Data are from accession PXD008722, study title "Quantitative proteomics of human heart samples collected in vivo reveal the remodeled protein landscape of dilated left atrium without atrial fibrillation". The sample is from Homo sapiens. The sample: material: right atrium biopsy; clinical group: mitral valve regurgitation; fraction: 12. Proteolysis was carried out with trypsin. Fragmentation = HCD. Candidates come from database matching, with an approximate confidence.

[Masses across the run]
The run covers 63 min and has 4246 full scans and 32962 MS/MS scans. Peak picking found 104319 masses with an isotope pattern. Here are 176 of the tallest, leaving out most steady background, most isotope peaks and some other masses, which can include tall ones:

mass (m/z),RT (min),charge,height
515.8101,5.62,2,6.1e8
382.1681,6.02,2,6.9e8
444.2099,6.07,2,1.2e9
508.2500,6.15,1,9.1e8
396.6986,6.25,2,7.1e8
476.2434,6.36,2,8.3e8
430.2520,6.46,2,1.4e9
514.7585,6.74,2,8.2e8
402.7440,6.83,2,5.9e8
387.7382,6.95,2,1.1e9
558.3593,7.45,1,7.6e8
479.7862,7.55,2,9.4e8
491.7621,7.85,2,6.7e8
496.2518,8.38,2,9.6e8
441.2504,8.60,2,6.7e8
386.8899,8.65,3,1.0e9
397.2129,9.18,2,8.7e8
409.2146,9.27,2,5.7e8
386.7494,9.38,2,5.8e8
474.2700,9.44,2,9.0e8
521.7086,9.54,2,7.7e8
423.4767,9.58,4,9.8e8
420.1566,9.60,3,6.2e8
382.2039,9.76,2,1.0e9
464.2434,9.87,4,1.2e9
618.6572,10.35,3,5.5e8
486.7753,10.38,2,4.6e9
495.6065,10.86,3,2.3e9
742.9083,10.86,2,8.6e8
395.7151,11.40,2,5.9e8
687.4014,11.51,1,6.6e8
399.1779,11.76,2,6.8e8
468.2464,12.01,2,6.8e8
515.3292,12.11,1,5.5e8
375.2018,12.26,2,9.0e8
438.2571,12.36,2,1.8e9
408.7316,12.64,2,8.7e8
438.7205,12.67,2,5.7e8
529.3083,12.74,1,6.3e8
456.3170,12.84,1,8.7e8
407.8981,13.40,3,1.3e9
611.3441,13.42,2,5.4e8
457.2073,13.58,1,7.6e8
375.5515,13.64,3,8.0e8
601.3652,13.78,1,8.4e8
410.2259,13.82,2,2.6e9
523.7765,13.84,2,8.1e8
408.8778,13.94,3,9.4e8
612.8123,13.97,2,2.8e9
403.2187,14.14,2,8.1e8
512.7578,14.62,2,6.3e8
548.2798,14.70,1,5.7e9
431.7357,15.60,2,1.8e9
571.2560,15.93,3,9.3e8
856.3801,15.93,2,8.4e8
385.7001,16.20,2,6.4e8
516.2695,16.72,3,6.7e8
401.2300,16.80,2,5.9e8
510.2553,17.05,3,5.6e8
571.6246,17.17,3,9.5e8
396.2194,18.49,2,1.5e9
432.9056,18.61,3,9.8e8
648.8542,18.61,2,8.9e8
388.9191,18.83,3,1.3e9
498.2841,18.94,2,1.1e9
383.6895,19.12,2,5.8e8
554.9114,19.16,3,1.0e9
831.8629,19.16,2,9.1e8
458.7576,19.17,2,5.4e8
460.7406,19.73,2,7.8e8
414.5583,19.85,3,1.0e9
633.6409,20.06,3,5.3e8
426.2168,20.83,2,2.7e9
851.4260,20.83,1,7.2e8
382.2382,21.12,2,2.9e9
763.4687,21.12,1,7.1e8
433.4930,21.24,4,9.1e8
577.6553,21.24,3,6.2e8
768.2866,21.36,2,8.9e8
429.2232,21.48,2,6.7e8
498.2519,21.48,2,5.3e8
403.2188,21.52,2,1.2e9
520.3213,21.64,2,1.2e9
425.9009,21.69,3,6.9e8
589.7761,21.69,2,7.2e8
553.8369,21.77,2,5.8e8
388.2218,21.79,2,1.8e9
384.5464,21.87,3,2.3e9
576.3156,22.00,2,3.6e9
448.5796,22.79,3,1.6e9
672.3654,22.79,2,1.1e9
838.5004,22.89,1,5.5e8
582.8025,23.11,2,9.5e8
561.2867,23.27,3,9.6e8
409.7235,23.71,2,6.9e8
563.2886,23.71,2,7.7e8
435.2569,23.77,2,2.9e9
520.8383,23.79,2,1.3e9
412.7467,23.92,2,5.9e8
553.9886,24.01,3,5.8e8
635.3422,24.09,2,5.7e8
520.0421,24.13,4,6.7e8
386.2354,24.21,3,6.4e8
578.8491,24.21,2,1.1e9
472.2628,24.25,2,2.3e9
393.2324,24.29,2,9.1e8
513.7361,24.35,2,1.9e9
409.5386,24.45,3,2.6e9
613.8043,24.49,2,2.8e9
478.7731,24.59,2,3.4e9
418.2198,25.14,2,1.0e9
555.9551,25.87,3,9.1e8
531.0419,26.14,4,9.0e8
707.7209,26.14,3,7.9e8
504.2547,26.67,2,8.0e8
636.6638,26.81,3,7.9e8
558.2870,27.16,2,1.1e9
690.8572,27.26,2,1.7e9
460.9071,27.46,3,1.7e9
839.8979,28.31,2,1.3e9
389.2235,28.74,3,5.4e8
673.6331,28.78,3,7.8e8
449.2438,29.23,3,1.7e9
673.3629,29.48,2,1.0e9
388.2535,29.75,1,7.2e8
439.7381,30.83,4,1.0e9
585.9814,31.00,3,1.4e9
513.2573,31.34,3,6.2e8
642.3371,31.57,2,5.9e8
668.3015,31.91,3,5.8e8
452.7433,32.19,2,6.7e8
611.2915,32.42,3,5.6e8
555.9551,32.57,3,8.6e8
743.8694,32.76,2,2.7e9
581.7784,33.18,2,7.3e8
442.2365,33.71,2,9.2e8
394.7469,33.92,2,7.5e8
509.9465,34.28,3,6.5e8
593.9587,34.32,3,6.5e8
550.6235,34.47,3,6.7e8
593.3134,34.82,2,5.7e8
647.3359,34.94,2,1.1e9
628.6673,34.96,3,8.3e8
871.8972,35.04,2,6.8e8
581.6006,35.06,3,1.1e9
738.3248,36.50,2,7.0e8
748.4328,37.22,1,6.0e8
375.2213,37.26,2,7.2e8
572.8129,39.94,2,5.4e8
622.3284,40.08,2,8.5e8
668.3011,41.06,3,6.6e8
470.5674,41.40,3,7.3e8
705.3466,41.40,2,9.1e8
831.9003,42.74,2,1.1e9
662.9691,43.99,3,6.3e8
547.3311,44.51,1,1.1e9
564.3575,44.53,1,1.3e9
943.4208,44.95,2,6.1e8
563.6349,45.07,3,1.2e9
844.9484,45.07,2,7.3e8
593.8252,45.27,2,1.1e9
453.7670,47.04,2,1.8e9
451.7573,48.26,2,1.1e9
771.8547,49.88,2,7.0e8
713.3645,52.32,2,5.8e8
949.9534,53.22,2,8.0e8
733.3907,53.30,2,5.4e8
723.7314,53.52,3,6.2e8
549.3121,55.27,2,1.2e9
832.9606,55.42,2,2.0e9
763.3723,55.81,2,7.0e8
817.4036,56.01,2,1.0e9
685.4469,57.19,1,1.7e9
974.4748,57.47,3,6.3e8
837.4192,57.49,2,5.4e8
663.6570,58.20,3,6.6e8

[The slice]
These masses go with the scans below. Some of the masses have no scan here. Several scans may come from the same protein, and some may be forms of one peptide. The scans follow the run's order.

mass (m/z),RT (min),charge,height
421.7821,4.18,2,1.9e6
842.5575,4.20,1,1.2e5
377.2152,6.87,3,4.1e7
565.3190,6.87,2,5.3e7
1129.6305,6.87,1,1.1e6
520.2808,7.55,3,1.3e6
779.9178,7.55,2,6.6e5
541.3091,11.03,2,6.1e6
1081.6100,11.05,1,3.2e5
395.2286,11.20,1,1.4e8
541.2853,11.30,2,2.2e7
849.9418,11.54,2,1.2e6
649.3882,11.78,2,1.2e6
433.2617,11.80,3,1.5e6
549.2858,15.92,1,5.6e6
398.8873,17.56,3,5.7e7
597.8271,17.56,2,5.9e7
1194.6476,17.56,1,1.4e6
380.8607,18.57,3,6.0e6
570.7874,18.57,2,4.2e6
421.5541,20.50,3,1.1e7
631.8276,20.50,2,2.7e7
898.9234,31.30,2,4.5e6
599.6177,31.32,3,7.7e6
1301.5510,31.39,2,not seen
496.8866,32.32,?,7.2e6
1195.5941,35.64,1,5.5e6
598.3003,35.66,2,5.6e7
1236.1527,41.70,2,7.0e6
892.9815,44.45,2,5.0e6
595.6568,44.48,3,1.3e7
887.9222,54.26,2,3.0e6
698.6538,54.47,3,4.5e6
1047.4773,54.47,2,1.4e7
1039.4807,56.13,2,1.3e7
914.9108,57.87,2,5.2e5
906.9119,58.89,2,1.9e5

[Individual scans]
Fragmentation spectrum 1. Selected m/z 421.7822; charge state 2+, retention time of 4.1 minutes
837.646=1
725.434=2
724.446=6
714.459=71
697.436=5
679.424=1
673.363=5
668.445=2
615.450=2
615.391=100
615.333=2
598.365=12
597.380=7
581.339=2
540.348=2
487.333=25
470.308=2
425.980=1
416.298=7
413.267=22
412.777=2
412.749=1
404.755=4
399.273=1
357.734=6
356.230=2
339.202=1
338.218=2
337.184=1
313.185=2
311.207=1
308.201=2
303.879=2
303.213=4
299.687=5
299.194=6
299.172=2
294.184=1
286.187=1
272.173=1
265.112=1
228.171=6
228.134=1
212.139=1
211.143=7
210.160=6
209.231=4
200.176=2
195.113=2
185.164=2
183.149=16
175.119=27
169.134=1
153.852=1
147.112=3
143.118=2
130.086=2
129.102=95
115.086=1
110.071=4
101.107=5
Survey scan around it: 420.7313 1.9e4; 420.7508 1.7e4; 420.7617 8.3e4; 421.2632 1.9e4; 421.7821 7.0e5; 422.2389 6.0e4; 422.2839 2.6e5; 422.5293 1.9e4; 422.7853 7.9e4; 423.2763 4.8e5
Interpreted peaks: 175.119 y1 +R | 303.213 y2 +K | 416.298 y3 +L | 487.333 y4 +A | 615.391 y5 +Q | 308.201 y5^2+ | 714.459 y6 +V | 357.734 y6^2+ | 228.171 b2 +KV | 356.230 b3 +Q | 540.348 b5 +AL | 668.445 b6 +K | 286.187 y2-NH3 | 399.273 y3-NH3 | 470.308 y4-NH3 | 598.365 y5-NH3 | 299.687 y5-NH3^2+ | 697.436 y6-NH3 | 210.160 b2-H2O | 211.143 b2-NH3 | 338.218 b3-H2O | 339.202 b3-NH3 | 101.107 a1 | 200.176 a2 | 412.777 parent-H2O^2+ | 413.267 parent-NH3^2+ | 228.134 internal-VQ | 299.172 internal-VQA | 313.185 internal-QAL
Proposed sequence: KVQALKR
Confidence: high

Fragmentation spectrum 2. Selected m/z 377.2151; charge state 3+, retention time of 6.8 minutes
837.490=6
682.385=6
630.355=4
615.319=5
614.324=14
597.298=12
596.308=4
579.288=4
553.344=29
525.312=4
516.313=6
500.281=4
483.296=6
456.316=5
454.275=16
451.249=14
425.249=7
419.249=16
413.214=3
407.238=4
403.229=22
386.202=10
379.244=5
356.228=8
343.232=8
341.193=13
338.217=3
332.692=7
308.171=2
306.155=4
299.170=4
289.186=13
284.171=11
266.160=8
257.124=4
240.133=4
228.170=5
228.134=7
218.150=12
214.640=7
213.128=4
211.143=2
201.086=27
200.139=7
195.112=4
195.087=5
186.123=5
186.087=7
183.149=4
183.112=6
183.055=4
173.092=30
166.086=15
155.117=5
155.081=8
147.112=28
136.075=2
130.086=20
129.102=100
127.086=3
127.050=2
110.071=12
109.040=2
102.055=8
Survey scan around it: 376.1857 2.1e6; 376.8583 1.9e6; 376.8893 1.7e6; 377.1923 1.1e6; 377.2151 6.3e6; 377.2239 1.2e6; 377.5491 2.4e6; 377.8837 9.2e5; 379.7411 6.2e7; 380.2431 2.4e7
Interpreted peaks: 147.112 y1 +K | 218.150 y2 +A | 289.186 y3 +A | 403.229 y4 +N | 516.313 y5 +I | 630.355 y6 +N | 228.170 b2 +KV | 356.228 b3 +Q | 500.281 b5 +SG | 614.324 b6 +N | 129.102 y1-H2O | 130.086 y1-NH3 | 200.139 y2-H2O | 386.202 y4-NH3 | 211.143 b2-NH3 | 338.217 b3-H2O | 425.249 b4-H2O | 213.128 b4-H2O^2+ | 596.308 b6-H2O | 597.298 b6-NH3 | 257.124 internal-NAA | 299.170 internal-INA | 413.214 internal-NINA
Proposed sequence: KVQSGNINAAK
Confidence: high

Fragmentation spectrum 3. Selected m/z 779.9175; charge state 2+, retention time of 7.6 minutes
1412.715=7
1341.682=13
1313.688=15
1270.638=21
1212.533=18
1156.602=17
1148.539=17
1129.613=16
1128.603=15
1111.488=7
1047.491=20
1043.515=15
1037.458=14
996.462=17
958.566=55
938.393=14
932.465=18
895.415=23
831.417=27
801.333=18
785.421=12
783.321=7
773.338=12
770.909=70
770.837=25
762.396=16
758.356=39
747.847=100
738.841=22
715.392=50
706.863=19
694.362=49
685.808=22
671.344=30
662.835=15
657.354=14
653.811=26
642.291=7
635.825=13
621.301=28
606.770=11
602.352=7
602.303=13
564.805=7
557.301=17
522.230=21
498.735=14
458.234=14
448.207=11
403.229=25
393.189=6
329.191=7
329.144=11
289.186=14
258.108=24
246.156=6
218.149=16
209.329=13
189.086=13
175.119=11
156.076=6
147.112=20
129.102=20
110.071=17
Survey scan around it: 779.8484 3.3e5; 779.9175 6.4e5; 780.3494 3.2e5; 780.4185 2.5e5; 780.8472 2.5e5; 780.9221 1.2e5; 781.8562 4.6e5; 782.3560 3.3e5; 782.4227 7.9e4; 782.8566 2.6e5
Compared with scan 2, the neutral mass is about 429.20 Da heavier. The peaks in common include that scan's y1, y2, y3 and y4. Shifted by that mass: scan 2's b3 to 785.421 (b7 here), b6 to 1043.515 (b10 here).
Interpreted peaks: 147.112 y1 +K | 218.149 y2 +A | 289.186 y3 +A | 403.229 y4 +N | 715.392 y14^2+ | 785.421 b7 | 1043.515 b10 +SGN | 1156.602 b11 +I | 1270.638 b12 +N | 635.825 b12^2+ | 1341.682 b13 +A | 671.344 b13^2+ | 1412.715 b14 +A | 706.863 b14^2+ | 129.102 y1-H2O | 662.835 b13-NH3^2+ | 189.086 a2 | 1128.603 a11 | 1313.688 a13 | 770.909 parent-H2O^2+ | 1129.613 a11 isotope
Proposed sequence: ESGRKVQSGNINAAK
Confidence: high

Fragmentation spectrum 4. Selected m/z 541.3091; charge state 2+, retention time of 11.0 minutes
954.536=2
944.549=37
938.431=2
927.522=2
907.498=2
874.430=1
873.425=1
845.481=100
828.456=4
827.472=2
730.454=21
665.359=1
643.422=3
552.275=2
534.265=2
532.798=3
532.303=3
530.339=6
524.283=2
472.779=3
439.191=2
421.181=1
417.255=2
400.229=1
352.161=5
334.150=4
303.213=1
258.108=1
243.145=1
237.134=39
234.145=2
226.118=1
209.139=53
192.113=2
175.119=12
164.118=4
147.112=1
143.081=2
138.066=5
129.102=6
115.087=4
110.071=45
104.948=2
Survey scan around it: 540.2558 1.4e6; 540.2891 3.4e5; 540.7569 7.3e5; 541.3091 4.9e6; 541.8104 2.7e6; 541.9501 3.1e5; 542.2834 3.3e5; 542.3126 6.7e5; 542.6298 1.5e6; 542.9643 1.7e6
Interpreted peaks: 175.119 y1 +R | 303.213 y2 +K | 417.255 y3 +N | 530.339 y4 +I | 643.422 y5 +I | 730.454 y6 +S | 845.481 y7 +D | 944.549 y8 +V | 472.779 y8^2+ | 237.134 b2 +HV | 352.161 b3 +D | 439.191 b4 +S | 552.275 b5 +I | 665.359 b6 +I | 907.498 b8 +NK | 400.229 y3-NH3 | 827.472 y7-H2O | 828.456 y7-NH3 | 927.522 y8-NH3 | 334.150 b3-H2O | 421.181 b4-H2O | 534.265 b5-H2O | 209.139 a2 | 524.283 a5 | 532.303 parent-H2O^2+ | 532.798 parent-NH3^2+ | 243.145 internal-NK | 110.071 immonium H
Proposed sequence: HVDSIINKR
Confidence: high

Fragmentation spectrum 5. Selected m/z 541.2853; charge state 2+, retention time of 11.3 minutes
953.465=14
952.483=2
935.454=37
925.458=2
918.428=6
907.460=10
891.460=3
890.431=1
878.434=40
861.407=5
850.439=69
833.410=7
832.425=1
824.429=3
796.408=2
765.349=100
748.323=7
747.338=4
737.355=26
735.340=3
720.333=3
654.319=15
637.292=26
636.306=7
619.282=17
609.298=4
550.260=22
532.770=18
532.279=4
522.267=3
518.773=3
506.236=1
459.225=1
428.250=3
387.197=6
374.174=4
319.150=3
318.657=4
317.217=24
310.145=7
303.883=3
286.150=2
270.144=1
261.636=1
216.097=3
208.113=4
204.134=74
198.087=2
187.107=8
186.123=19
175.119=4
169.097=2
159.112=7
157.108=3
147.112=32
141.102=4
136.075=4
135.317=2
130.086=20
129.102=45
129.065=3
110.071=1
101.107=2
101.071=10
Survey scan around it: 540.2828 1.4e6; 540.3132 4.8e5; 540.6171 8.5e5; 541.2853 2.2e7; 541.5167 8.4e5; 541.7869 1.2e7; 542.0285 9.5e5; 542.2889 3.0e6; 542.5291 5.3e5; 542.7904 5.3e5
Interpreted peaks: 147.112 y1 +K | 204.134 y2 +G | 317.217 y3 +L | 925.458 y8 | 286.150 b2 +RE | 387.197 b3 +T | 550.260 b4 +Y | 637.292 b5 +S | 319.150 b5^2+ | 765.349 b6 +Q | 878.434 b7 +L | 935.454 b8 +G | 129.102 y1-H2O | 130.086 y1-NH3 | 186.123 y2-H2O | 187.107 y2-NH3 | 428.250 y4-NH3 | 619.282 b5-H2O | 310.145 b5-H2O^2+ | 747.338 b6-H2O | 748.323 b6-NH3 | 374.174 b6-H2O^2+ | 861.407 b7-NH3 | 918.428 b8-NH3 | 459.225 b8-H2O^2+ | 522.267 a4 | 609.298 a5 | 737.355 a6 | 850.439 a7 | 907.460 a8 | 532.279 parent-H2O^2+ | 532.770 parent-NH3^2+ | 198.087 internal-SQ-H2O | 216.097 internal-SQ | 101.071 immonium Q | 101.107 immonium K | 136.075 immonium Y
Proposed sequence: RETYSQLGK
Confidence: high

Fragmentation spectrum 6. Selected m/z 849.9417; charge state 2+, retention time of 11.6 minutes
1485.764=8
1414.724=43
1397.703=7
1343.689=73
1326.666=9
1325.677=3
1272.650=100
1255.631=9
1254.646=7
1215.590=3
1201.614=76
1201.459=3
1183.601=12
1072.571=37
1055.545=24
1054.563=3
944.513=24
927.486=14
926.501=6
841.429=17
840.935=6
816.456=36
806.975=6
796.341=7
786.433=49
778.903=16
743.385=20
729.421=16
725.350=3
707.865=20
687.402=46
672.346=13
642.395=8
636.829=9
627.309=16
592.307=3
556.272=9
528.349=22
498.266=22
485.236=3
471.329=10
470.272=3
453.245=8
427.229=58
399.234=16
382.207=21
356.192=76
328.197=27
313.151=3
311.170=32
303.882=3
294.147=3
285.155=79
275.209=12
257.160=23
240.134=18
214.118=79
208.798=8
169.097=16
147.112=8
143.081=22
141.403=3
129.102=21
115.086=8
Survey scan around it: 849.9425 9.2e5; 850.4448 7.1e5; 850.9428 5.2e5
Interpreted peaks: 147.112 y1 +K | 275.209 y2 +K | 471.329 y4 +PV | 528.349 y5 +G | 642.395 y6 +N | 729.421 y7 +S | 816.456 y8 +S | 944.513 y9 +Q | 1072.571 y10 +Q | 1201.614 y11 +E | 1272.650 y12 +A | 636.829 y12^2+ | 1343.689 y13 +A | 672.346 y13^2+ | 1414.724 y14 +A | 707.865 y14^2+ | 1485.764 y15 +A | 743.385 y15^2+ | 778.903 y16^2+ +A | 143.081 b2 +AA | 214.118 b3 +A | 285.155 b4 +A | 356.192 b5 +A | 427.229 b6 +A | 498.266 b7 +A | 627.309 b8 +E | 129.102 y1-H2O | 926.501 y9-H2O | 927.486 y9-NH3 | 1054.563 y10-H2O | 1055.545 y10-NH3 | 1183.601 y11-H2O | 592.307 y11-H2O^2+ | 1254.646 y12-H2O | 1255.631 y12-NH3 | 1325.677 y13-H2O | 1326.666 y13-NH3 | 1397.703 y14-NH3 | 115.086 a2 | 257.160 a4 | 328.197 a5 | 399.234 a6 | 470.272 a7 | 840.935 parent-H2O^2+ | 841.429 parent-NH3^2+
Proposed sequence: AAAAAAAEQQSSNGPVKK
Confidence: high

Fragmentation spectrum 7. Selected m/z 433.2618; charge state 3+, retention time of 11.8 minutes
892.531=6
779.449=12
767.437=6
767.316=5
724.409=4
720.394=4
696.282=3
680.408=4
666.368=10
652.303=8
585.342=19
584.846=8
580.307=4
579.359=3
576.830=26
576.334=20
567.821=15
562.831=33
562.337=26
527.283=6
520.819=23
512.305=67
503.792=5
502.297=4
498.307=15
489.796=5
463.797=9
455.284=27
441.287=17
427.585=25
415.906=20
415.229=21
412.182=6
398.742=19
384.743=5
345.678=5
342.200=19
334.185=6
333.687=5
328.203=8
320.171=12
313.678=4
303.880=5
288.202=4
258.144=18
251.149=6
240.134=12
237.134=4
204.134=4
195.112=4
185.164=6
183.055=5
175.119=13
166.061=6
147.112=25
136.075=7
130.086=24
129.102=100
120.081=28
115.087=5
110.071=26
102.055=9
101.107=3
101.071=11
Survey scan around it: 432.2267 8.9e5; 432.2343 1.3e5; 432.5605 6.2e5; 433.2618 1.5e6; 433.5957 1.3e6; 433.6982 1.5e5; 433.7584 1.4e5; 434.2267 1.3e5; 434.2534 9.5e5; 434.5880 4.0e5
Interpreted peaks: 147.112 y1 +K | 195.112 y3^2+ +NQ | 502.297 y4 +L | 342.200 b5^2+ | 398.742 b6^2+ +L | 455.284 b7^2+ +L | 512.305 b8^2+ +N | 576.334 b9^2+ +Q | 129.102 y1-H2O | 130.086 y1-NH3 | 258.144 y2-NH3 | 666.368 b5-NH3 | 333.687 b5-NH3^2+ | 779.449 b6-NH3 | 892.531 b7-NH3 | 503.792 b8-NH3^2+ | 567.821 b9-NH3^2+ | 427.585 parent-NH3^3+ | 101.071 immonium Q | 101.107 immonium K | 102.055 immonium E
Proposed sequence: IRRQELLNQK
Confidence: high

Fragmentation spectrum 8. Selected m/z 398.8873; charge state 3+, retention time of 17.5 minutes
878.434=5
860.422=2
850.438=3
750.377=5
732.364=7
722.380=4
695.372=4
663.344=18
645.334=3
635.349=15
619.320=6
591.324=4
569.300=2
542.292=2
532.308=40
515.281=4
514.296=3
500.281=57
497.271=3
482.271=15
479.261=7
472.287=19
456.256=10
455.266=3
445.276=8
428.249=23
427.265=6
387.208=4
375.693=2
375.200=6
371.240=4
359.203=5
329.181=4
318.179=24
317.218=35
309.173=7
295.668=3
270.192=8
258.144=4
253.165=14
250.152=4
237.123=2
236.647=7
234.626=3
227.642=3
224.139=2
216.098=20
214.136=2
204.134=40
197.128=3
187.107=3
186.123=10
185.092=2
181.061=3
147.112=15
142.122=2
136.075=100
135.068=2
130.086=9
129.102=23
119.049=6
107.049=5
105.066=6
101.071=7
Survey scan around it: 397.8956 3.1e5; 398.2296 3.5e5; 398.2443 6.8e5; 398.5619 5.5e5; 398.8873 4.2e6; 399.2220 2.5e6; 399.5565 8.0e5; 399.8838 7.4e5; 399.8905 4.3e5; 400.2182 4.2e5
Compared with scan 5, this peptide measures about 113.08 Da heavier. Shared peaks include scan 5's y1, y2 and y3. Moved by the same mass, divided by the ion's charge: scan 5's b3 to 500.281 (b4 here), b4 to 663.344 (b5 here), b5 to 750.377 (b6 here), b5^2+ to 375.693 (b6^2+ here), b6 to 878.434 (b7 here).
Interpreted peaks: 147.112 y1 +K | 204.134 y2 +G | 317.218 y3 +L | 445.276 y4 +Q | 532.308 y5 +S | 695.372 y6 +Y | 270.192 b2 +LR | 500.281 b4 +ET | 663.344 b5 +Y | 750.377 b6 +S | 375.693 b6^2+ | 878.434 b7 +Q | 129.102 y1-H2O | 130.086 y1-NH3 | 186.123 y2-H2O | 187.107 y2-NH3 | 427.265 y4-H2O | 428.249 y4-NH3 | 514.296 y5-H2O | 515.281 y5-NH3 | 258.144 y5-NH3^2+ | 253.165 b2-NH3 | 482.271 b4-H2O | 645.334 b5-H2O | 732.364 b6-H2O | 860.422 b7-H2O | 371.240 a3 | 472.287 a4 | 635.349 a5 | 722.380 a6 | 850.438 a7 | 216.098 internal-SQ | 329.181 internal-SQL | 101.071 immonium Q | 136.075 immonium Y
Proposed sequence: LRETYSQLGK
Confidence: high

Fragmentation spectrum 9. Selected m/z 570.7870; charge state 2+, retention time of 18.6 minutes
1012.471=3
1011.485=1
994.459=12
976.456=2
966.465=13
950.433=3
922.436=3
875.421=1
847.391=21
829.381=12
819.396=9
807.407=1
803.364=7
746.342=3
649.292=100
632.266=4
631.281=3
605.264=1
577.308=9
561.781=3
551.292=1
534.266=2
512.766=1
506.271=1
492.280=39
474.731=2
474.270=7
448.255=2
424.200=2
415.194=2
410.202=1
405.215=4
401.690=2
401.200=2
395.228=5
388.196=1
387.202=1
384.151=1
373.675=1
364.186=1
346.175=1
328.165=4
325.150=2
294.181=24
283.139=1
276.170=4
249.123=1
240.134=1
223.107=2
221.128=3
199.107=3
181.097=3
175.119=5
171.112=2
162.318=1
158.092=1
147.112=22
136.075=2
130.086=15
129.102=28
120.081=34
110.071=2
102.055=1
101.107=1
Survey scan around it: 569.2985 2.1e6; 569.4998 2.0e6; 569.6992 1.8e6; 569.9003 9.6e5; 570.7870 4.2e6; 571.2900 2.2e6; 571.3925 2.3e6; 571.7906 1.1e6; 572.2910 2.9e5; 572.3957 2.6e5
Interpreted peaks: 147.112 y1 +K | 294.181 y2 +F | 395.228 y3 +T | 492.280 y4 +P | 249.123 b2 +FT | 534.266 b4 +RE | 649.292 b5 +D | 325.150 b5^2+ | 746.342 b6 +P | 373.675 b6^2+ | 847.391 b7 +T | 424.200 b7^2+ | 994.459 b8 +F | 129.102 y1-H2O | 130.086 y1-NH3 | 276.170 y2-H2O | 474.270 y4-H2O | 875.421 y7-NH3 | 388.196 b3-NH3 | 631.281 b5-H2O | 632.266 b5-NH3 | 829.381 b7-H2O | 415.194 b7-H2O^2+ | 976.456 b8-H2O | 221.128 a2 | 506.271 a4 | 819.396 a7 | 966.465 a8 | 561.781 parent-H2O^2+ | 171.112 internal-PT-CO | 181.097 internal-PT-H2O | 199.107 internal-PT | 328.165 internal-PTF-H2O | 346.175 internal-PTF | 101.107 immonium K | 102.055 immonium E | 120.081 immonium F
Proposed sequence: FTREDPTFK
Confidence: high

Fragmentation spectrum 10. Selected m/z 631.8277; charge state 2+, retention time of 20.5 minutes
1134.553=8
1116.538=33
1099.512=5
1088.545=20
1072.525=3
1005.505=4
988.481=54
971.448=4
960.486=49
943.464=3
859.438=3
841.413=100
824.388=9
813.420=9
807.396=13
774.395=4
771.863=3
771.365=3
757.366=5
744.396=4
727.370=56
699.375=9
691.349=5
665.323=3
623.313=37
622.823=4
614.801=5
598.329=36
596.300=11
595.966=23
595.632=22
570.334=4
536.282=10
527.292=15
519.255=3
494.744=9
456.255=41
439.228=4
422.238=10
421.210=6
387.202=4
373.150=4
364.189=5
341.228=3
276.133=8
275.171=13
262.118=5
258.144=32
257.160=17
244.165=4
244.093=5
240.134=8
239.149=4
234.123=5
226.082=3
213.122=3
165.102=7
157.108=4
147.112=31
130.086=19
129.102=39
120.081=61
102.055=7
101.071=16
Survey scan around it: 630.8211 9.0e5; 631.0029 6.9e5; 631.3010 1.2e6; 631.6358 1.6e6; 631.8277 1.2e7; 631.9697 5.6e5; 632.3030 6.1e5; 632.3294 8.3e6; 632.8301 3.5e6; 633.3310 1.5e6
Interpreted peaks: 147.112 y1 +K | 275.171 y2 +Q | 422.238 y3 +F | 536.282 y4 +N | 665.323 y5 +E | 807.396 y7 +AA | 341.228 b3 +RLA | 456.255 b4 +D | 527.292 b5 +A | 598.329 b6 +A | 727.370 b7 +E | 364.189 b7^2+ | 841.413 b8 +N | 421.210 b8^2+ | 988.481 b9 +F | 494.744 b9^2+ | 1116.538 b10 +Q | 129.102 y1-H2O | 130.086 y1-NH3 | 257.160 y2-H2O | 258.144 y2-NH3 | 519.255 y4-NH3 | 439.228 b4-NH3 | 824.388 b8-NH3 | 971.448 b9-NH3 | 1099.512 b10-NH3 | 570.334 a6 | 699.375 a7 | 813.420 a8 | 960.486 a9 | 1088.545 a10 | 622.823 parent-H2O^2+ | 623.313 parent-NH3^2+ | 226.082 internal-EN-H2O | 234.123 internal-NF-CO | 244.093 internal-EN | 262.118 internal-NF | 276.133 internal-FQ | 101.071 immonium Q | 102.055 immonium E | 120.081 immonium F
Proposed sequence: RLADAAENFQK
Confidence: high

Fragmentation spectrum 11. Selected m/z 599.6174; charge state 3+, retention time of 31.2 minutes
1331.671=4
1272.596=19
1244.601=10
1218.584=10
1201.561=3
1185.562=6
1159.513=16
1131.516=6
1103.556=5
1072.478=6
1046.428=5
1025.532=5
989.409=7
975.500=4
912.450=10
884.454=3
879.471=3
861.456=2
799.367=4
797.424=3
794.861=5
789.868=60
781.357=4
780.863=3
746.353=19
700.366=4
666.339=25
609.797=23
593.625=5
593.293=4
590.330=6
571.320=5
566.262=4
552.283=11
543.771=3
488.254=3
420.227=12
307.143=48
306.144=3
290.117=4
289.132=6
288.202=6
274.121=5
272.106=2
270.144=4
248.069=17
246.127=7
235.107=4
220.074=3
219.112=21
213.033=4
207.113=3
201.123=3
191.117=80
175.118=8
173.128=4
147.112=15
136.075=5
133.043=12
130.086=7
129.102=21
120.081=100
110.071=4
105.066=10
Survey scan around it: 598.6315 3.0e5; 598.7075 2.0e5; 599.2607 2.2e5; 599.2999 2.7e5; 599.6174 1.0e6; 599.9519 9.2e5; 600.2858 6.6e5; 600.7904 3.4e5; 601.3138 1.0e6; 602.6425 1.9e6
Interpreted peaks: 147.112 y1 +K | 307.143 y2 +C(+57.02) | 420.227 y3 +I | 590.330 y5 +GI | 861.456 y7 +RD | 975.500 y8 +N | 488.254 y8^2+ | 1103.556 y9 +Q | 552.283 y9^2+ | 1218.584 y10 +D | 609.797 y10^2+ | 1331.671 y11 +I | 666.339 y11^2+ | 746.353 y12^2+ +C(+57.02) | 789.868 y13^2+ +S | 219.112 b2 +AF | 306.144 b3 +S | 129.102 y1-H2O | 130.086 y1-NH3 | 289.132 y2-H2O | 290.117 y2-NH3 | 543.771 y9-NH3^2+ | 1201.561 y10-NH3 | 780.863 y13-H2O^2+ | 781.357 y13-NH3^2+ | 191.117 a2 | 207.113 internal-FS-CO | 220.074 internal-SC(+57.02)-CO | 235.107 internal-FS | 246.127 internal-C(+57.02)I-CO | 248.069 internal-SC(+57.02) | 274.121 internal-C(+57.02)I | 120.081 immonium F | 133.043 immonium C(cam)
Proposed sequence: AFSC(+57.02)IDQNRDGIIC(+57.02)K
Confidence: high

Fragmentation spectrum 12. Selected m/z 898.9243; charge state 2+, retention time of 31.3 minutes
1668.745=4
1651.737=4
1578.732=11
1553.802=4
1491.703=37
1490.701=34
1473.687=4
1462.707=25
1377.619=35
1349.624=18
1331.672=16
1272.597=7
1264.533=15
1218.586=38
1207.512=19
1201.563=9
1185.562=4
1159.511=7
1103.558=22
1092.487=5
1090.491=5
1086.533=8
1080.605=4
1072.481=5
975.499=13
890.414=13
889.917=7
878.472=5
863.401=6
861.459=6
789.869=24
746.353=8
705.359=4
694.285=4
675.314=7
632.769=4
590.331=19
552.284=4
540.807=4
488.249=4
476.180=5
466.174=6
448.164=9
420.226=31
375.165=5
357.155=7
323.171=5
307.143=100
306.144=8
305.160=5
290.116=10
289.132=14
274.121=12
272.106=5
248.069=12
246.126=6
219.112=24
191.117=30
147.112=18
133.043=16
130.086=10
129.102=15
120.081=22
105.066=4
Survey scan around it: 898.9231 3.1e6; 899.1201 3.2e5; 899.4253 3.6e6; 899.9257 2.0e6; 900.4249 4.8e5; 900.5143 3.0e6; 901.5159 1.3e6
Same neutral mass as scan 11, at another charge and at about the same time. Recurring here: that scan's y8, y8^2+, y9, y9^2+, y10, y11, y12^2+ and y13^2+.
Interpreted peaks: 147.112 y1 +K | 307.143 y2 +C(+57.02) | 420.226 y3 +I | 590.331 y5 +GI | 705.359 y6 +D | 861.459 y7 +R | 975.499 y8 +N | 488.249 y8^2+ | 1103.558 y9 +Q | 552.284 y9^2+ | 1218.586 y10 +D | 1331.672 y11 +I | 1491.703 y12 +C(+57.02) | 746.353 y12^2+ | 1578.732 y13 +S | 789.869 y13^2+ | 863.401 y14^2+ +F | 219.112 b2 +AF | 306.144 b3 +S | 466.174 b4 +C(+57.02) | 694.285 b6 +ID | 1092.487 b9 +QNR | 1207.512 b10 +D | 1264.533 b11 +G | 632.769 b11^2+ | 1377.619 b12 +I | 1490.701 b13 +I | 129.102 y1-H2O | 130.086 y1-NH3 | 289.132 y2-H2O | 290.116 y2-NH3 | 1086.533 y9-NH3 | 1201.563 y10-NH3 | 448.164 b4-H2O | 1473.687 b13-NH3 | 191.117 a2 | 1349.624 a12 | 1462.707 a13 | 889.917 parent-H2O^2+ | 890.414 parent-NH3^2+ | 246.126 internal-C(+57.02)I-CO | 248.069 internal-SC(+57.02) | 274.121 internal-C(+57.02)I | 476.180 internal-SC(+57.02)ID | 120.081 immonium F | 133.043 immonium C(cam)
Proposed sequence: AFSC(+57.02)IDQNRDGIIC(+57.02)K
Confidence: high

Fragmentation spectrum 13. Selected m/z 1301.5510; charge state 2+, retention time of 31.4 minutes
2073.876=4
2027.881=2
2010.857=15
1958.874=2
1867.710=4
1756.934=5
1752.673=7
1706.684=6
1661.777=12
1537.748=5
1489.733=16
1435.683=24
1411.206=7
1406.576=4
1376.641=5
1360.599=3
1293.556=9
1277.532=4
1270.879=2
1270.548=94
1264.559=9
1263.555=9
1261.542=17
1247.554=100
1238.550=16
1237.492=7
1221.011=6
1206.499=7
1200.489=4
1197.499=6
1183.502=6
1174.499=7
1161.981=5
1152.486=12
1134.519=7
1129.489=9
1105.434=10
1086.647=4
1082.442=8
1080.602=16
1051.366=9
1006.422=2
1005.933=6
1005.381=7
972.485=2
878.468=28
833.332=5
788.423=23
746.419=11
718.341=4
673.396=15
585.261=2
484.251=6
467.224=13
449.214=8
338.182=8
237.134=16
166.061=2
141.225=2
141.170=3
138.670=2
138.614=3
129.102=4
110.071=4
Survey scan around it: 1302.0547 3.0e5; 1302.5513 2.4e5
Interpreted peaks: nothing assigned
Proposed sequence: no confident match

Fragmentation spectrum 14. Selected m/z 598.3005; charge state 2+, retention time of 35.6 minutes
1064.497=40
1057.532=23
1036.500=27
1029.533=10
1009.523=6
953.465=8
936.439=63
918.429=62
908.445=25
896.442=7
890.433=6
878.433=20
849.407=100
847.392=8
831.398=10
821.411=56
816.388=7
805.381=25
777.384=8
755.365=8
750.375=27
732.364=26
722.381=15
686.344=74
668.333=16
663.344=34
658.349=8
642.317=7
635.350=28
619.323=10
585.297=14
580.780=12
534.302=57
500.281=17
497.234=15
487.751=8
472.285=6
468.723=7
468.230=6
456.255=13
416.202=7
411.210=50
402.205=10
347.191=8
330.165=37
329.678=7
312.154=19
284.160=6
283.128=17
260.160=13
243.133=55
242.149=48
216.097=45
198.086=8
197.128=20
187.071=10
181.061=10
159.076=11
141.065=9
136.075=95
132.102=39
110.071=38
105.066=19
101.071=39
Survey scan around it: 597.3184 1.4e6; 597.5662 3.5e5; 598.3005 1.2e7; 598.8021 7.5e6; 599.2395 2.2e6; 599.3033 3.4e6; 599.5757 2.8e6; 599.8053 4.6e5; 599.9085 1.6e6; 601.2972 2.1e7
Interpreted peaks: 132.102 y1 +L | 260.160 y2 +Q | 347.191 y3 +S | 896.442 y7 | 1009.523 y8 +L | 187.071 b2 +AD | 456.255 b4 +LR | 585.297 b5 +E | 686.344 b6 +T | 849.407 b7 +Y | 936.439 b8 +S | 468.723 b8^2+ | 1064.497 b9 +Q | 242.149 y2-H2O | 243.133 y2-NH3 | 330.165 y3-NH3 | 878.433 y7-H2O | 668.333 b6-H2O | 831.398 b7-H2O | 416.202 b7-H2O^2+ | 918.429 b8-H2O | 159.076 a2 | 658.349 a6 | 821.411 a7 | 908.445 a8 | 1036.500 a9 | 198.086 internal-SQ-H2O | 216.097 internal-SQ | 500.281 internal-LRET | 101.071 immonium Q | 136.075 immonium Y
Proposed sequence: ADLRETYSQL
Confidence: high

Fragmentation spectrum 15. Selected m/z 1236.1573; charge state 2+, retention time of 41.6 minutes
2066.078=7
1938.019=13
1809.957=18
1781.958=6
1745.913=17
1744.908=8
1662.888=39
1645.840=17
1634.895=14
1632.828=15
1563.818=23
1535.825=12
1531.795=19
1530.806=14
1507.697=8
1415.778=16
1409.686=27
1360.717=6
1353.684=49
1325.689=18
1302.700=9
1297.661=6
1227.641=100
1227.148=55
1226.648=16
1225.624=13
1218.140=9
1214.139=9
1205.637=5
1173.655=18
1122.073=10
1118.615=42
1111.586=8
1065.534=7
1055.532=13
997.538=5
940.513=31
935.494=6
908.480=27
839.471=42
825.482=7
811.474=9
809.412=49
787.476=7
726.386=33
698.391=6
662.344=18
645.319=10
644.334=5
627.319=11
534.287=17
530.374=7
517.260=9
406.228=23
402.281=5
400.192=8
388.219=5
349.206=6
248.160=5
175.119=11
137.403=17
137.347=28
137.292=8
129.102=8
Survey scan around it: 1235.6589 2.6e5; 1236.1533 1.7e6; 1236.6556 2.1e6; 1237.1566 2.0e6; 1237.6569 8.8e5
Interpreted peaks: 248.160 y2 +TK | 349.206 y3 +T | 406.228 y4 +G | 534.287 y5 +Q | 662.344 y6 +Q | 809.412 y7 +F | 908.480 y8 +V | 1118.615 y10 +PI | 1360.717 y12 +NQ | 1632.828 y15 +TGN | 1745.913 y16 +I | 400.192 b3 +RNE | 627.319 b5 +NL | 726.386 b6 +V | 839.471 b7 +I | 940.513 b8 +T | 997.538 b9 +G | 1111.586 b10 +N | 1225.624 b11 +N | 1353.684 b12 +Q | 1563.818 b14 +PI | 1662.888 b15 +V | 1809.957 b16 +F | 1938.019 b17 +Q | 2066.078 b18 +Q | 129.102 y1-H2O | 388.219 y4-H2O | 517.260 y5-NH3 | 644.334 y6-H2O | 645.319 y6-NH3 | 698.391 a6 | 811.474 a7 | 1325.689 a12 | 1535.825 a14 | 1634.895 a15 | 1781.958 a16 | 1227.148 parent-H2O^2+ | 1227.641 parent-NH3^2+
Proposed sequence: RNENLVITGNNQPIVFQQGTTK
Confidence: high

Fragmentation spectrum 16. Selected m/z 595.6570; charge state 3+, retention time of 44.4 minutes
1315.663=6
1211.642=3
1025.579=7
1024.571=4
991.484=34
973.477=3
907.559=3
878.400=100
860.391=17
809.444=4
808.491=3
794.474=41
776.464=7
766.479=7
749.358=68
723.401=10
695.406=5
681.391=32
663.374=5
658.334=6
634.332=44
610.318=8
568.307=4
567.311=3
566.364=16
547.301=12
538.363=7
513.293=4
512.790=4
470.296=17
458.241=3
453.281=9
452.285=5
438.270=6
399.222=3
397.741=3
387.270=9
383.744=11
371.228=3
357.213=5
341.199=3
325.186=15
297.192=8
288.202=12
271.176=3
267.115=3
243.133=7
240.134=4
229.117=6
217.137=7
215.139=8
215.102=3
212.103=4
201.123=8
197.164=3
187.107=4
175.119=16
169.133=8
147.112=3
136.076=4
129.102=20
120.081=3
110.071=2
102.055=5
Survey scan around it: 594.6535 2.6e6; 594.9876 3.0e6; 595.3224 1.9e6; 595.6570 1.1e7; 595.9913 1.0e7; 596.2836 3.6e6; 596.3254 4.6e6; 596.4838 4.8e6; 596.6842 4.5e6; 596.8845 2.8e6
Interpreted peaks: 175.119 y1 +R | 288.202 y2 +L | 387.270 y3 +V | 547.301 y4 +C(+57.02) | 634.332 y5 +S | 749.358 y6 +D | 878.400 y7 +E | 991.484 y8 +I | 1315.663 y12 | 658.334 y12^2+ | 229.117 b2 +VE | 357.213 b3 +K | 470.296 b4 +I | 681.391 b7 +PGG | 341.199 b7^2+ | 794.474 b8 +I | 397.741 b8^2+ | 907.559 b9 +I | 271.176 y2-NH3 | 860.391 y7-H2O | 973.477 y8-H2O | 452.285 b4-H2O | 663.374 b7-H2O | 776.464 b8-H2O | 567.311 b11-H2O^2+ | 201.123 a2 | 766.479 a8 | 212.103 internal-PGG | 215.139 internal-IE-CO | 243.133 internal-IE | 325.186 internal-IPGG | 371.228 internal-EKI | 438.270 internal-PGGII | 102.055 immonium E
Proposed sequence: VEKIPGGIIEDSC(+57.02)VLR
Confidence: high

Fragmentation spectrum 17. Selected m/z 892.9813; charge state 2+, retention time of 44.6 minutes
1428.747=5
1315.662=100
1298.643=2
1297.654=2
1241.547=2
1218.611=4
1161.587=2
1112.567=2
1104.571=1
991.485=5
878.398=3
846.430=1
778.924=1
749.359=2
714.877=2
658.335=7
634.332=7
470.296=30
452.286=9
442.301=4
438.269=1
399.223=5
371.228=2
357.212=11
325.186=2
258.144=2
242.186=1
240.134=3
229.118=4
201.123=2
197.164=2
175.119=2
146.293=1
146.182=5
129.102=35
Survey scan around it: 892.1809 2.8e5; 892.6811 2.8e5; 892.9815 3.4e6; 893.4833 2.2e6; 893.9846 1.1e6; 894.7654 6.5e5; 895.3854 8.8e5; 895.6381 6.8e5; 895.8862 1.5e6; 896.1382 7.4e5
The same neutral mass as scan 16, in a different charge state and at about the same time. The peaks in common include scan 16's b4, y1, y5, y6, y7, y8, y12 and y12^2+.
Interpreted peaks: 175.119 y1 +R | 634.332 y5 | 749.359 y6 +D | 878.398 y7 +E | 991.485 y8 +I | 1104.571 y9 +I | 1161.587 y10 +G | 1218.611 y11 +G | 1315.662 y12 +P | 658.335 y12^2+ | 1428.747 y13 +I | 714.877 y13^2+ | 778.924 y14^2+ +K | 229.118 b2 +VE | 357.212 b3 +K | 470.296 b4 +I | 1297.654 y12-H2O | 1298.643 y12-NH3 | 452.286 b4-H2O | 201.123 a2 | 442.301 a4 | 240.134 internal-EK-H2O | 242.186 internal-KI | 258.144 internal-EK | 325.186 internal-IPGG | 371.228 internal-EKI | 438.269 internal-PGGII
Proposed sequence: VEKIPGGIIEDSC(+57.02)VLR
Confidence: high

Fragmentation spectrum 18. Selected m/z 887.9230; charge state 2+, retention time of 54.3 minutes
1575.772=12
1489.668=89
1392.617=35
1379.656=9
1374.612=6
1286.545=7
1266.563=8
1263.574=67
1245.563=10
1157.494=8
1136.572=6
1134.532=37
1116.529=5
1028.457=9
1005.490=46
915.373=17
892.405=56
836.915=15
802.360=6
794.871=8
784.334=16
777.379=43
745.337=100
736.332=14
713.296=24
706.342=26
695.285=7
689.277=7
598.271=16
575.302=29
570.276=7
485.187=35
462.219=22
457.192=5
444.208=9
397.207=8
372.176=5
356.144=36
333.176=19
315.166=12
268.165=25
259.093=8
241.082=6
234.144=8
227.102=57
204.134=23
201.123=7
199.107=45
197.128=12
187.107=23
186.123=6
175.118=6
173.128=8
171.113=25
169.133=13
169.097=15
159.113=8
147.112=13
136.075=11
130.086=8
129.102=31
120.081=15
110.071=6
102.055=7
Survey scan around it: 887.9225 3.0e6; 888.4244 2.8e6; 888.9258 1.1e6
Interpreted peaks: 147.112 y1 +K | 204.134 y2 +G | 333.176 y3 +E | 462.219 y4 +Q(+0.98) | 575.302 y5 +L | 706.342 y6 +M | 777.379 y7 +A | 892.405 y8 +D | 1005.490 y9 +L | 1134.532 y10 +E | 1263.574 y11 +E | 1392.617 y12 +E | 1489.668 y13 +P | 745.337 y13^2+ | 794.871 y14^2+ +V | 187.107 b2 +VS | 129.102 y1-H2O | 130.086 y1-NH3 | 186.123 y2-H2O | 315.166 y3-H2O | 444.208 y4-H2O | 1116.529 y10-H2O | 1245.563 y11-H2O | 1374.612 y12-H2O | 736.332 y13-H2O^2+ | 169.097 b2-H2O | 268.165 b3-H2O | 159.113 a2 | 169.133 internal-VP-CO | 197.128 internal-VP | 199.107 internal-PE-CO | 227.102 internal-PE | 241.082 internal-EE-H2O | 259.093 internal-EE | 356.144 internal-PEE | 372.176 internal-EEL | 485.187 internal-PEEE | 598.271 internal-PEEEL | 713.296 internal-PEEELD | 102.055 immonium E
Proposed sequence: VSVPEEELDAMLQ(+0.98)EGK
Confidence: high

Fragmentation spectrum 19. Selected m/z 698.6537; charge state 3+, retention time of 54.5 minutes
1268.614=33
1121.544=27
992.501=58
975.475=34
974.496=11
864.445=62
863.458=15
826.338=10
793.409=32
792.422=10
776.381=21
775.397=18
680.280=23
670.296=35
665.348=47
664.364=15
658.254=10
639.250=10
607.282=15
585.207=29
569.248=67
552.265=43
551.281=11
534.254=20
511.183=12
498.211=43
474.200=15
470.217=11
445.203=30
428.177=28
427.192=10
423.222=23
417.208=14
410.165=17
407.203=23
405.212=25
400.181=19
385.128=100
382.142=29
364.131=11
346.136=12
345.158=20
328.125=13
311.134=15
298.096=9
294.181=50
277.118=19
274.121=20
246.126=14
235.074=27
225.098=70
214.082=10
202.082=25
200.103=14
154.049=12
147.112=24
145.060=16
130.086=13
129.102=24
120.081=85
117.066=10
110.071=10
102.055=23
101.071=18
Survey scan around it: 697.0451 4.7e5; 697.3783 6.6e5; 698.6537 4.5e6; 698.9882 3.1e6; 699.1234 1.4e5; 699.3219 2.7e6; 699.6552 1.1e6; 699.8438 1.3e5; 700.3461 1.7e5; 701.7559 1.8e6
Interpreted peaks: 147.112 y1 +K | 294.181 y2 +F | 423.222 y3 +E | 552.265 y4 +Q(+0.98) | 665.348 y5 +I | 793.409 y6 +Q | 864.445 y7 +A | 992.501 y8 +Q | 1121.544 y9 +E | 1268.614 y10 +F | 145.060 b2 +GS | 346.136 b4 +SN | 445.203 b5 +V | 826.338 b8 +FSM(+15.99) | 129.102 y1-H2O | 130.086 y1-NH3 | 405.212 y3-H2O | 534.254 y4-H2O | 775.397 y6-H2O | 776.381 y6-NH3 | 974.496 y8-H2O | 975.475 y8-NH3 | 214.082 b3-H2O | 328.125 b4-H2O | 427.192 b5-H2O | 428.177 b5-NH3 | 117.066 a2 | 417.208 a5 | 200.103 internal-QA | 202.082 internal-SN | 235.074 internal-SM(+15.99) | 277.118 internal-FE | 364.131 internal-FSM(+15.99)-H2O | 382.142 internal-FSM(+15.99) | 511.183 internal-SM(+15.99)FE | 101.071 immonium Q | 102.055 immonium E | 120.081 immonium F
Proposed sequence: GSSNVFSM(+15.99)FEQAQIQ(+0.98)EFK
Confidence: fairly high

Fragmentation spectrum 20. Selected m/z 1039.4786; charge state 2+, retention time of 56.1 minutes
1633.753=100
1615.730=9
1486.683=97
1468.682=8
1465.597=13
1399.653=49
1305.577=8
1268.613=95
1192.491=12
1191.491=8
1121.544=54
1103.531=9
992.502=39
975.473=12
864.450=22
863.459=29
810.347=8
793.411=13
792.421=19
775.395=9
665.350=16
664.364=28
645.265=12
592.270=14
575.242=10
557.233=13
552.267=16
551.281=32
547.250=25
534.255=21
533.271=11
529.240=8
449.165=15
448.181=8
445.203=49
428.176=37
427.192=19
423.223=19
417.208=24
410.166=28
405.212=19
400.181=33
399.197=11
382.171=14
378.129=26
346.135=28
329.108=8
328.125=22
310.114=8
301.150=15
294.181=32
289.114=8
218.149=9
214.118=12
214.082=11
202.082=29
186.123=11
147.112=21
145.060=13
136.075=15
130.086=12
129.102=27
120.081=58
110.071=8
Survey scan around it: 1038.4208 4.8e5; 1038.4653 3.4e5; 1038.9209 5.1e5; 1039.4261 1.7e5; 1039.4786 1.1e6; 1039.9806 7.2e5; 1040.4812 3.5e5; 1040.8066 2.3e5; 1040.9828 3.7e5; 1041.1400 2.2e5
Against scan 19, the neutral mass is about 16.00 Da lighter. Recurring here: scan 19's b4, b5, y1, y2, y3, y8, y9 and y10. Shifted by that mass: that scan's b8 to 810.347.
Interpreted peaks: 147.112 y1 +K | 294.181 y2 +F | 423.223 y3 +E | 551.281 y4 +Q | 664.364 y5 +I | 792.421 y6 +Q | 863.459 y7 +A | 992.502 y8 +Q(+0.98) | 1121.544 y9 +E | 1268.613 y10 +F | 1399.653 y11 +M | 1486.683 y12 +S | 1633.753 y13 +F | 145.060 b2 +GS | 346.135 b4 +SN | 445.203 b5 +V | 592.270 b6 +F | 810.347 b8 +SM | 129.102 y1-H2O | 130.086 y1-NH3 | 405.212 y3-H2O | 533.271 y4-H2O | 534.255 y4-NH3 | 775.395 y6-NH3 | 975.473 y8-NH3 | 1103.531 y9-H2O | 552.267 y9-H2O^2+ | 1468.682 y12-H2O | 1615.730 y13-H2O | 214.082 b3-H2O | 328.125 b4-H2O | 329.108 b4-NH3 | 427.192 b5-H2O | 428.176 b5-NH3 | 575.242 b6-NH3 | 417.208 a5 | 186.123 internal-NV-CO | 202.082 internal-SN | 214.118 internal-NV | 289.114 internal-SSN | 301.150 internal-SNV | 120.081 immonium F
Proposed sequence: GSSNVFSMFEQ(+0.98)AQIQEFK
Confidence: low
Close rivals: GSSNVFSMFEQAQ(+0.98)IQEFK (low)
Positional isomers that this scan does not fully resolve.

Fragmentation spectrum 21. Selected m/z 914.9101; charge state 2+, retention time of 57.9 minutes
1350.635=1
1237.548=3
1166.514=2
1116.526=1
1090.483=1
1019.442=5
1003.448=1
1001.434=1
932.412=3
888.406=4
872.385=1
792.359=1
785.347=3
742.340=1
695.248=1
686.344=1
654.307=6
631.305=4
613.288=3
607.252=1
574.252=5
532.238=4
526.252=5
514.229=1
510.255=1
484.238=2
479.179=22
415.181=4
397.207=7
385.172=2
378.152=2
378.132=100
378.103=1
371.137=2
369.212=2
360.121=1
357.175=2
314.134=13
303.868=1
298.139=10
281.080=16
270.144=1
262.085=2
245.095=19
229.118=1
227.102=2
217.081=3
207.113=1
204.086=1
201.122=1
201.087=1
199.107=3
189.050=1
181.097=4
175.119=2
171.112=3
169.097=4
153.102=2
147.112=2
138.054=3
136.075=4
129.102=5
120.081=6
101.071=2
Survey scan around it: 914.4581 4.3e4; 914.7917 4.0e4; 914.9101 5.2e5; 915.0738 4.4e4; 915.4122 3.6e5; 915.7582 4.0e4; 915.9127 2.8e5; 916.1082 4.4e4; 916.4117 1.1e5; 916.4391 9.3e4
Interpreted peaks: 281.080 y2 +M(+15.99)D | 378.132 y3 +P | 479.179 y4 +T | 532.238 b5 | 631.305 b6 +V | 888.406 b8 +EQ | 1019.442 b9 +M | 1166.514 b10 +F | 1237.548 b11 +A | 1350.635 b12 +L | 217.081 y2-CH4SO | 314.134 y3-CH4SO | 360.121 y3-H2O | 415.181 y4-CH4SO | 574.252 y5-H2O | 792.359 y7-H2O | 514.229 b5-H2O | 742.340 b7-H2O | 1001.434 b9-H2O | 207.113 a2 | 169.097 internal-PA | 171.112 internal-TP-CO | 181.097 internal-TP-H2O | 199.107 internal-TP | 201.087 internal-AE | 201.122 internal-EV-CO | 229.118 internal-EV | 245.095 internal-PM(+15.99) | 298.139 internal-PAE | 357.175 internal-VEQ | 385.172 internal-SPAE | 397.207 internal-PAEV | 526.252 internal-PAEVE | 654.307 internal-PAEVEQ | 101.071 immonium Q | 120.081 immonium F
Proposed sequence: FSPAEVEQMFALTPM(+15.99)D
Confidence: high

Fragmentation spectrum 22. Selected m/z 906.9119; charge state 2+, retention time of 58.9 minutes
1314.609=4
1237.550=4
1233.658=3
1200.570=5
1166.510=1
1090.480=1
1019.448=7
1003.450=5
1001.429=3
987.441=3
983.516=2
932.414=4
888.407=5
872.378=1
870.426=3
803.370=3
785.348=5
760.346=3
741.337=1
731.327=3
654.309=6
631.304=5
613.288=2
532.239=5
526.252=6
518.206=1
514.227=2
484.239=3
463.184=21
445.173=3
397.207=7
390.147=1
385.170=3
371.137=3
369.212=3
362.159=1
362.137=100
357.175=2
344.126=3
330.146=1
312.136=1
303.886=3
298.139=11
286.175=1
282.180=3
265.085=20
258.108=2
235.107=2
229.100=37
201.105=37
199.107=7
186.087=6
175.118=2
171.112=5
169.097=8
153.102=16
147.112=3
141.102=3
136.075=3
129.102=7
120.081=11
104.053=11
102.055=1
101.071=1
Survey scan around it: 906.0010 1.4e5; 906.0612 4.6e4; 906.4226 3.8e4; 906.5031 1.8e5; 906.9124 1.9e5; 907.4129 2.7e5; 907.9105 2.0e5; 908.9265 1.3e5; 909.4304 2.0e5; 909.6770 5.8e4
Compared with scan 21, this peptide measures about 16.00 Da lighter. The peaks in common include that scan's b5, b6, b8, b9, b10 and b11. Shifted by that mass: that scan's y2 to 265.085, y3 to 362.137, y4 to 463.184.
Interpreted peaks: 265.085 y2 +MD | 362.137 y3 +P | 463.184 y4 +T | 235.107 b2 +FS | 532.239 b5 +PAE | 631.304 b6 +V | 760.346 b7 +E | 888.407 b8 +Q | 1019.448 b9 +M | 1166.510 b10 +F | 1237.550 b11 +A | 344.126 y3-H2O | 445.173 y4-H2O | 514.227 b5-H2O | 1001.429 b9-H2O | 141.102 internal-PA-CO | 169.097 internal-PA | 171.112 internal-TP-CO | 199.107 internal-TP | 201.105 internal-PM-CO | 229.100 internal-PM | 258.108 internal-EQ | 286.175 internal-ALT | 298.139 internal-PAE | 312.136 internal-TPM-H2O | 330.146 internal-TPM | 357.175 internal-VEQ | 385.170 internal-SPAE | 397.207 internal-PAEV | 526.252 internal-PAEVE | 654.309 internal-PAEVEQ | 101.071 immonium Q | 102.055 immonium E | 104.053 immonium M | 120.081 immonium F
Proposed sequence: FSPAEVEQMFALTPMD
Confidence: high

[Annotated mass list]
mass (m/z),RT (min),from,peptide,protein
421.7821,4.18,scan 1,KVQALKR,CACNA2D2
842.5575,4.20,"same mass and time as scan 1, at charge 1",KVQALKR,CACNA2D2
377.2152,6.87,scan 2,KVQSGNINAAK,CCT3
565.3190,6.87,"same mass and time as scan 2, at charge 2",KVQSGNINAAK,CCT3
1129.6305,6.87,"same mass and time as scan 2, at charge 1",KVQSGNINAAK,CCT3
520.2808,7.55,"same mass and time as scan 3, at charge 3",ESGRKVQSGNINAAK,CCT3
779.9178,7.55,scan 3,ESGRKVQSGNINAAK,CCT3
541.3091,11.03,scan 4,HVDSIINKR,MAP7D1
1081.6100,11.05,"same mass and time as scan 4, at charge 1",HVDSIINKR,MAP7D1
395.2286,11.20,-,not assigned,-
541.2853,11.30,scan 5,RETYSQLGK,MYL7
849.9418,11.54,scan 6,AAAAAAAEQQSSNGPVKK,SGCB
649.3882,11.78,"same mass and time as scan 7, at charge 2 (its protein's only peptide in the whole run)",IRRQELLNQK,ITSN2 (rests on one peptide)
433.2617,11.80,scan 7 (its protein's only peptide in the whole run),IRRQELLNQK,ITSN2 (rests on one peptide)
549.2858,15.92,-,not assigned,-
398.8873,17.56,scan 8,LRETYSQLGK,MYL7
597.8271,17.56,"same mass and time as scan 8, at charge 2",LRETYSQLGK,MYL7
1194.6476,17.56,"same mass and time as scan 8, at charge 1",LRETYSQLGK,MYL7
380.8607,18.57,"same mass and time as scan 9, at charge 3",FTREDPTFK,GFM1
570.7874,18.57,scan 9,FTREDPTFK,GFM1
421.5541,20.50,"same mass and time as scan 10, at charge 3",RLADAAENFQK,CACNA2D2
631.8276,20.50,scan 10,RLADAAENFQK,CACNA2D2
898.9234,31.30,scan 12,AFSC(+57.02)IDQNRDGIIC(+57.02)K,MYL7
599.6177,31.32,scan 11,AFSC(+57.02)IDQNRDGIIC(+57.02)K,MYL7
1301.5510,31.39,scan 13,not assigned,-
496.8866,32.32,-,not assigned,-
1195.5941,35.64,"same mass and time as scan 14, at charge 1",ADLRETYSQL,MYL7
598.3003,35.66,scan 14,ADLRETYSQL,MYL7
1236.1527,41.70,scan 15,RNENLVITGNNQPIVFQQGTTK,SGCB
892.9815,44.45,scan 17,VEKIPGGIIEDSC(+57.02)VLR,CCT3
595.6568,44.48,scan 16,VEKIPGGIIEDSC(+57.02)VLR,CCT3
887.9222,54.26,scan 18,VSVPEEELDAMLQ(+0.98)EGK,MYL7
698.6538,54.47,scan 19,GSSNVFSM(+15.99)FEQAQIQ(+0.98)EFK,MYL7
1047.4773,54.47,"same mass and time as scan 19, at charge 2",GSSNVFSM(+15.99)FEQAQIQ(+0.98)EFK,MYL7
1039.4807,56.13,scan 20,GSSNVFSMFEQ(+0.98)AQIQEFK (site uncertain),MYL7
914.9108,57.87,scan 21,FSPAEVEQMFALTPM(+15.99)D,MYL7
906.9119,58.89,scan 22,FSPAEVEQMFALTPMD,MYL7

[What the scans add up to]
- Scans 1 and 10: 2 peptides of Voltage-dependent calcium channel subunit alpha-2/delta-2 (CACNA2D2, Q9NY47). These scans cover residues 130-146 of its 1150 residues.
- Scans 2, 3, 16 and 17: 3 peptides of T-complex protein 1 subunit gamma (CCT3, P49368). These scans cover residues 17-31 and 201-216 of its 545 residues.
- Scans 5, 8, 11, 12, 14, 18, 19, 20, 21 and 22: 7 peptides of Myosin regulatory light chain 2, atrial isoform (MYL7, Q01449). These scans cover residues 21-38, 40-82 and 138-153 of its 175 residues.
- Scans 6 and 15: 2 peptides of Beta-sarcoglycan (SGCB, Q16585). These scans cover residues 3-20 and 131-152 of its 318 residues.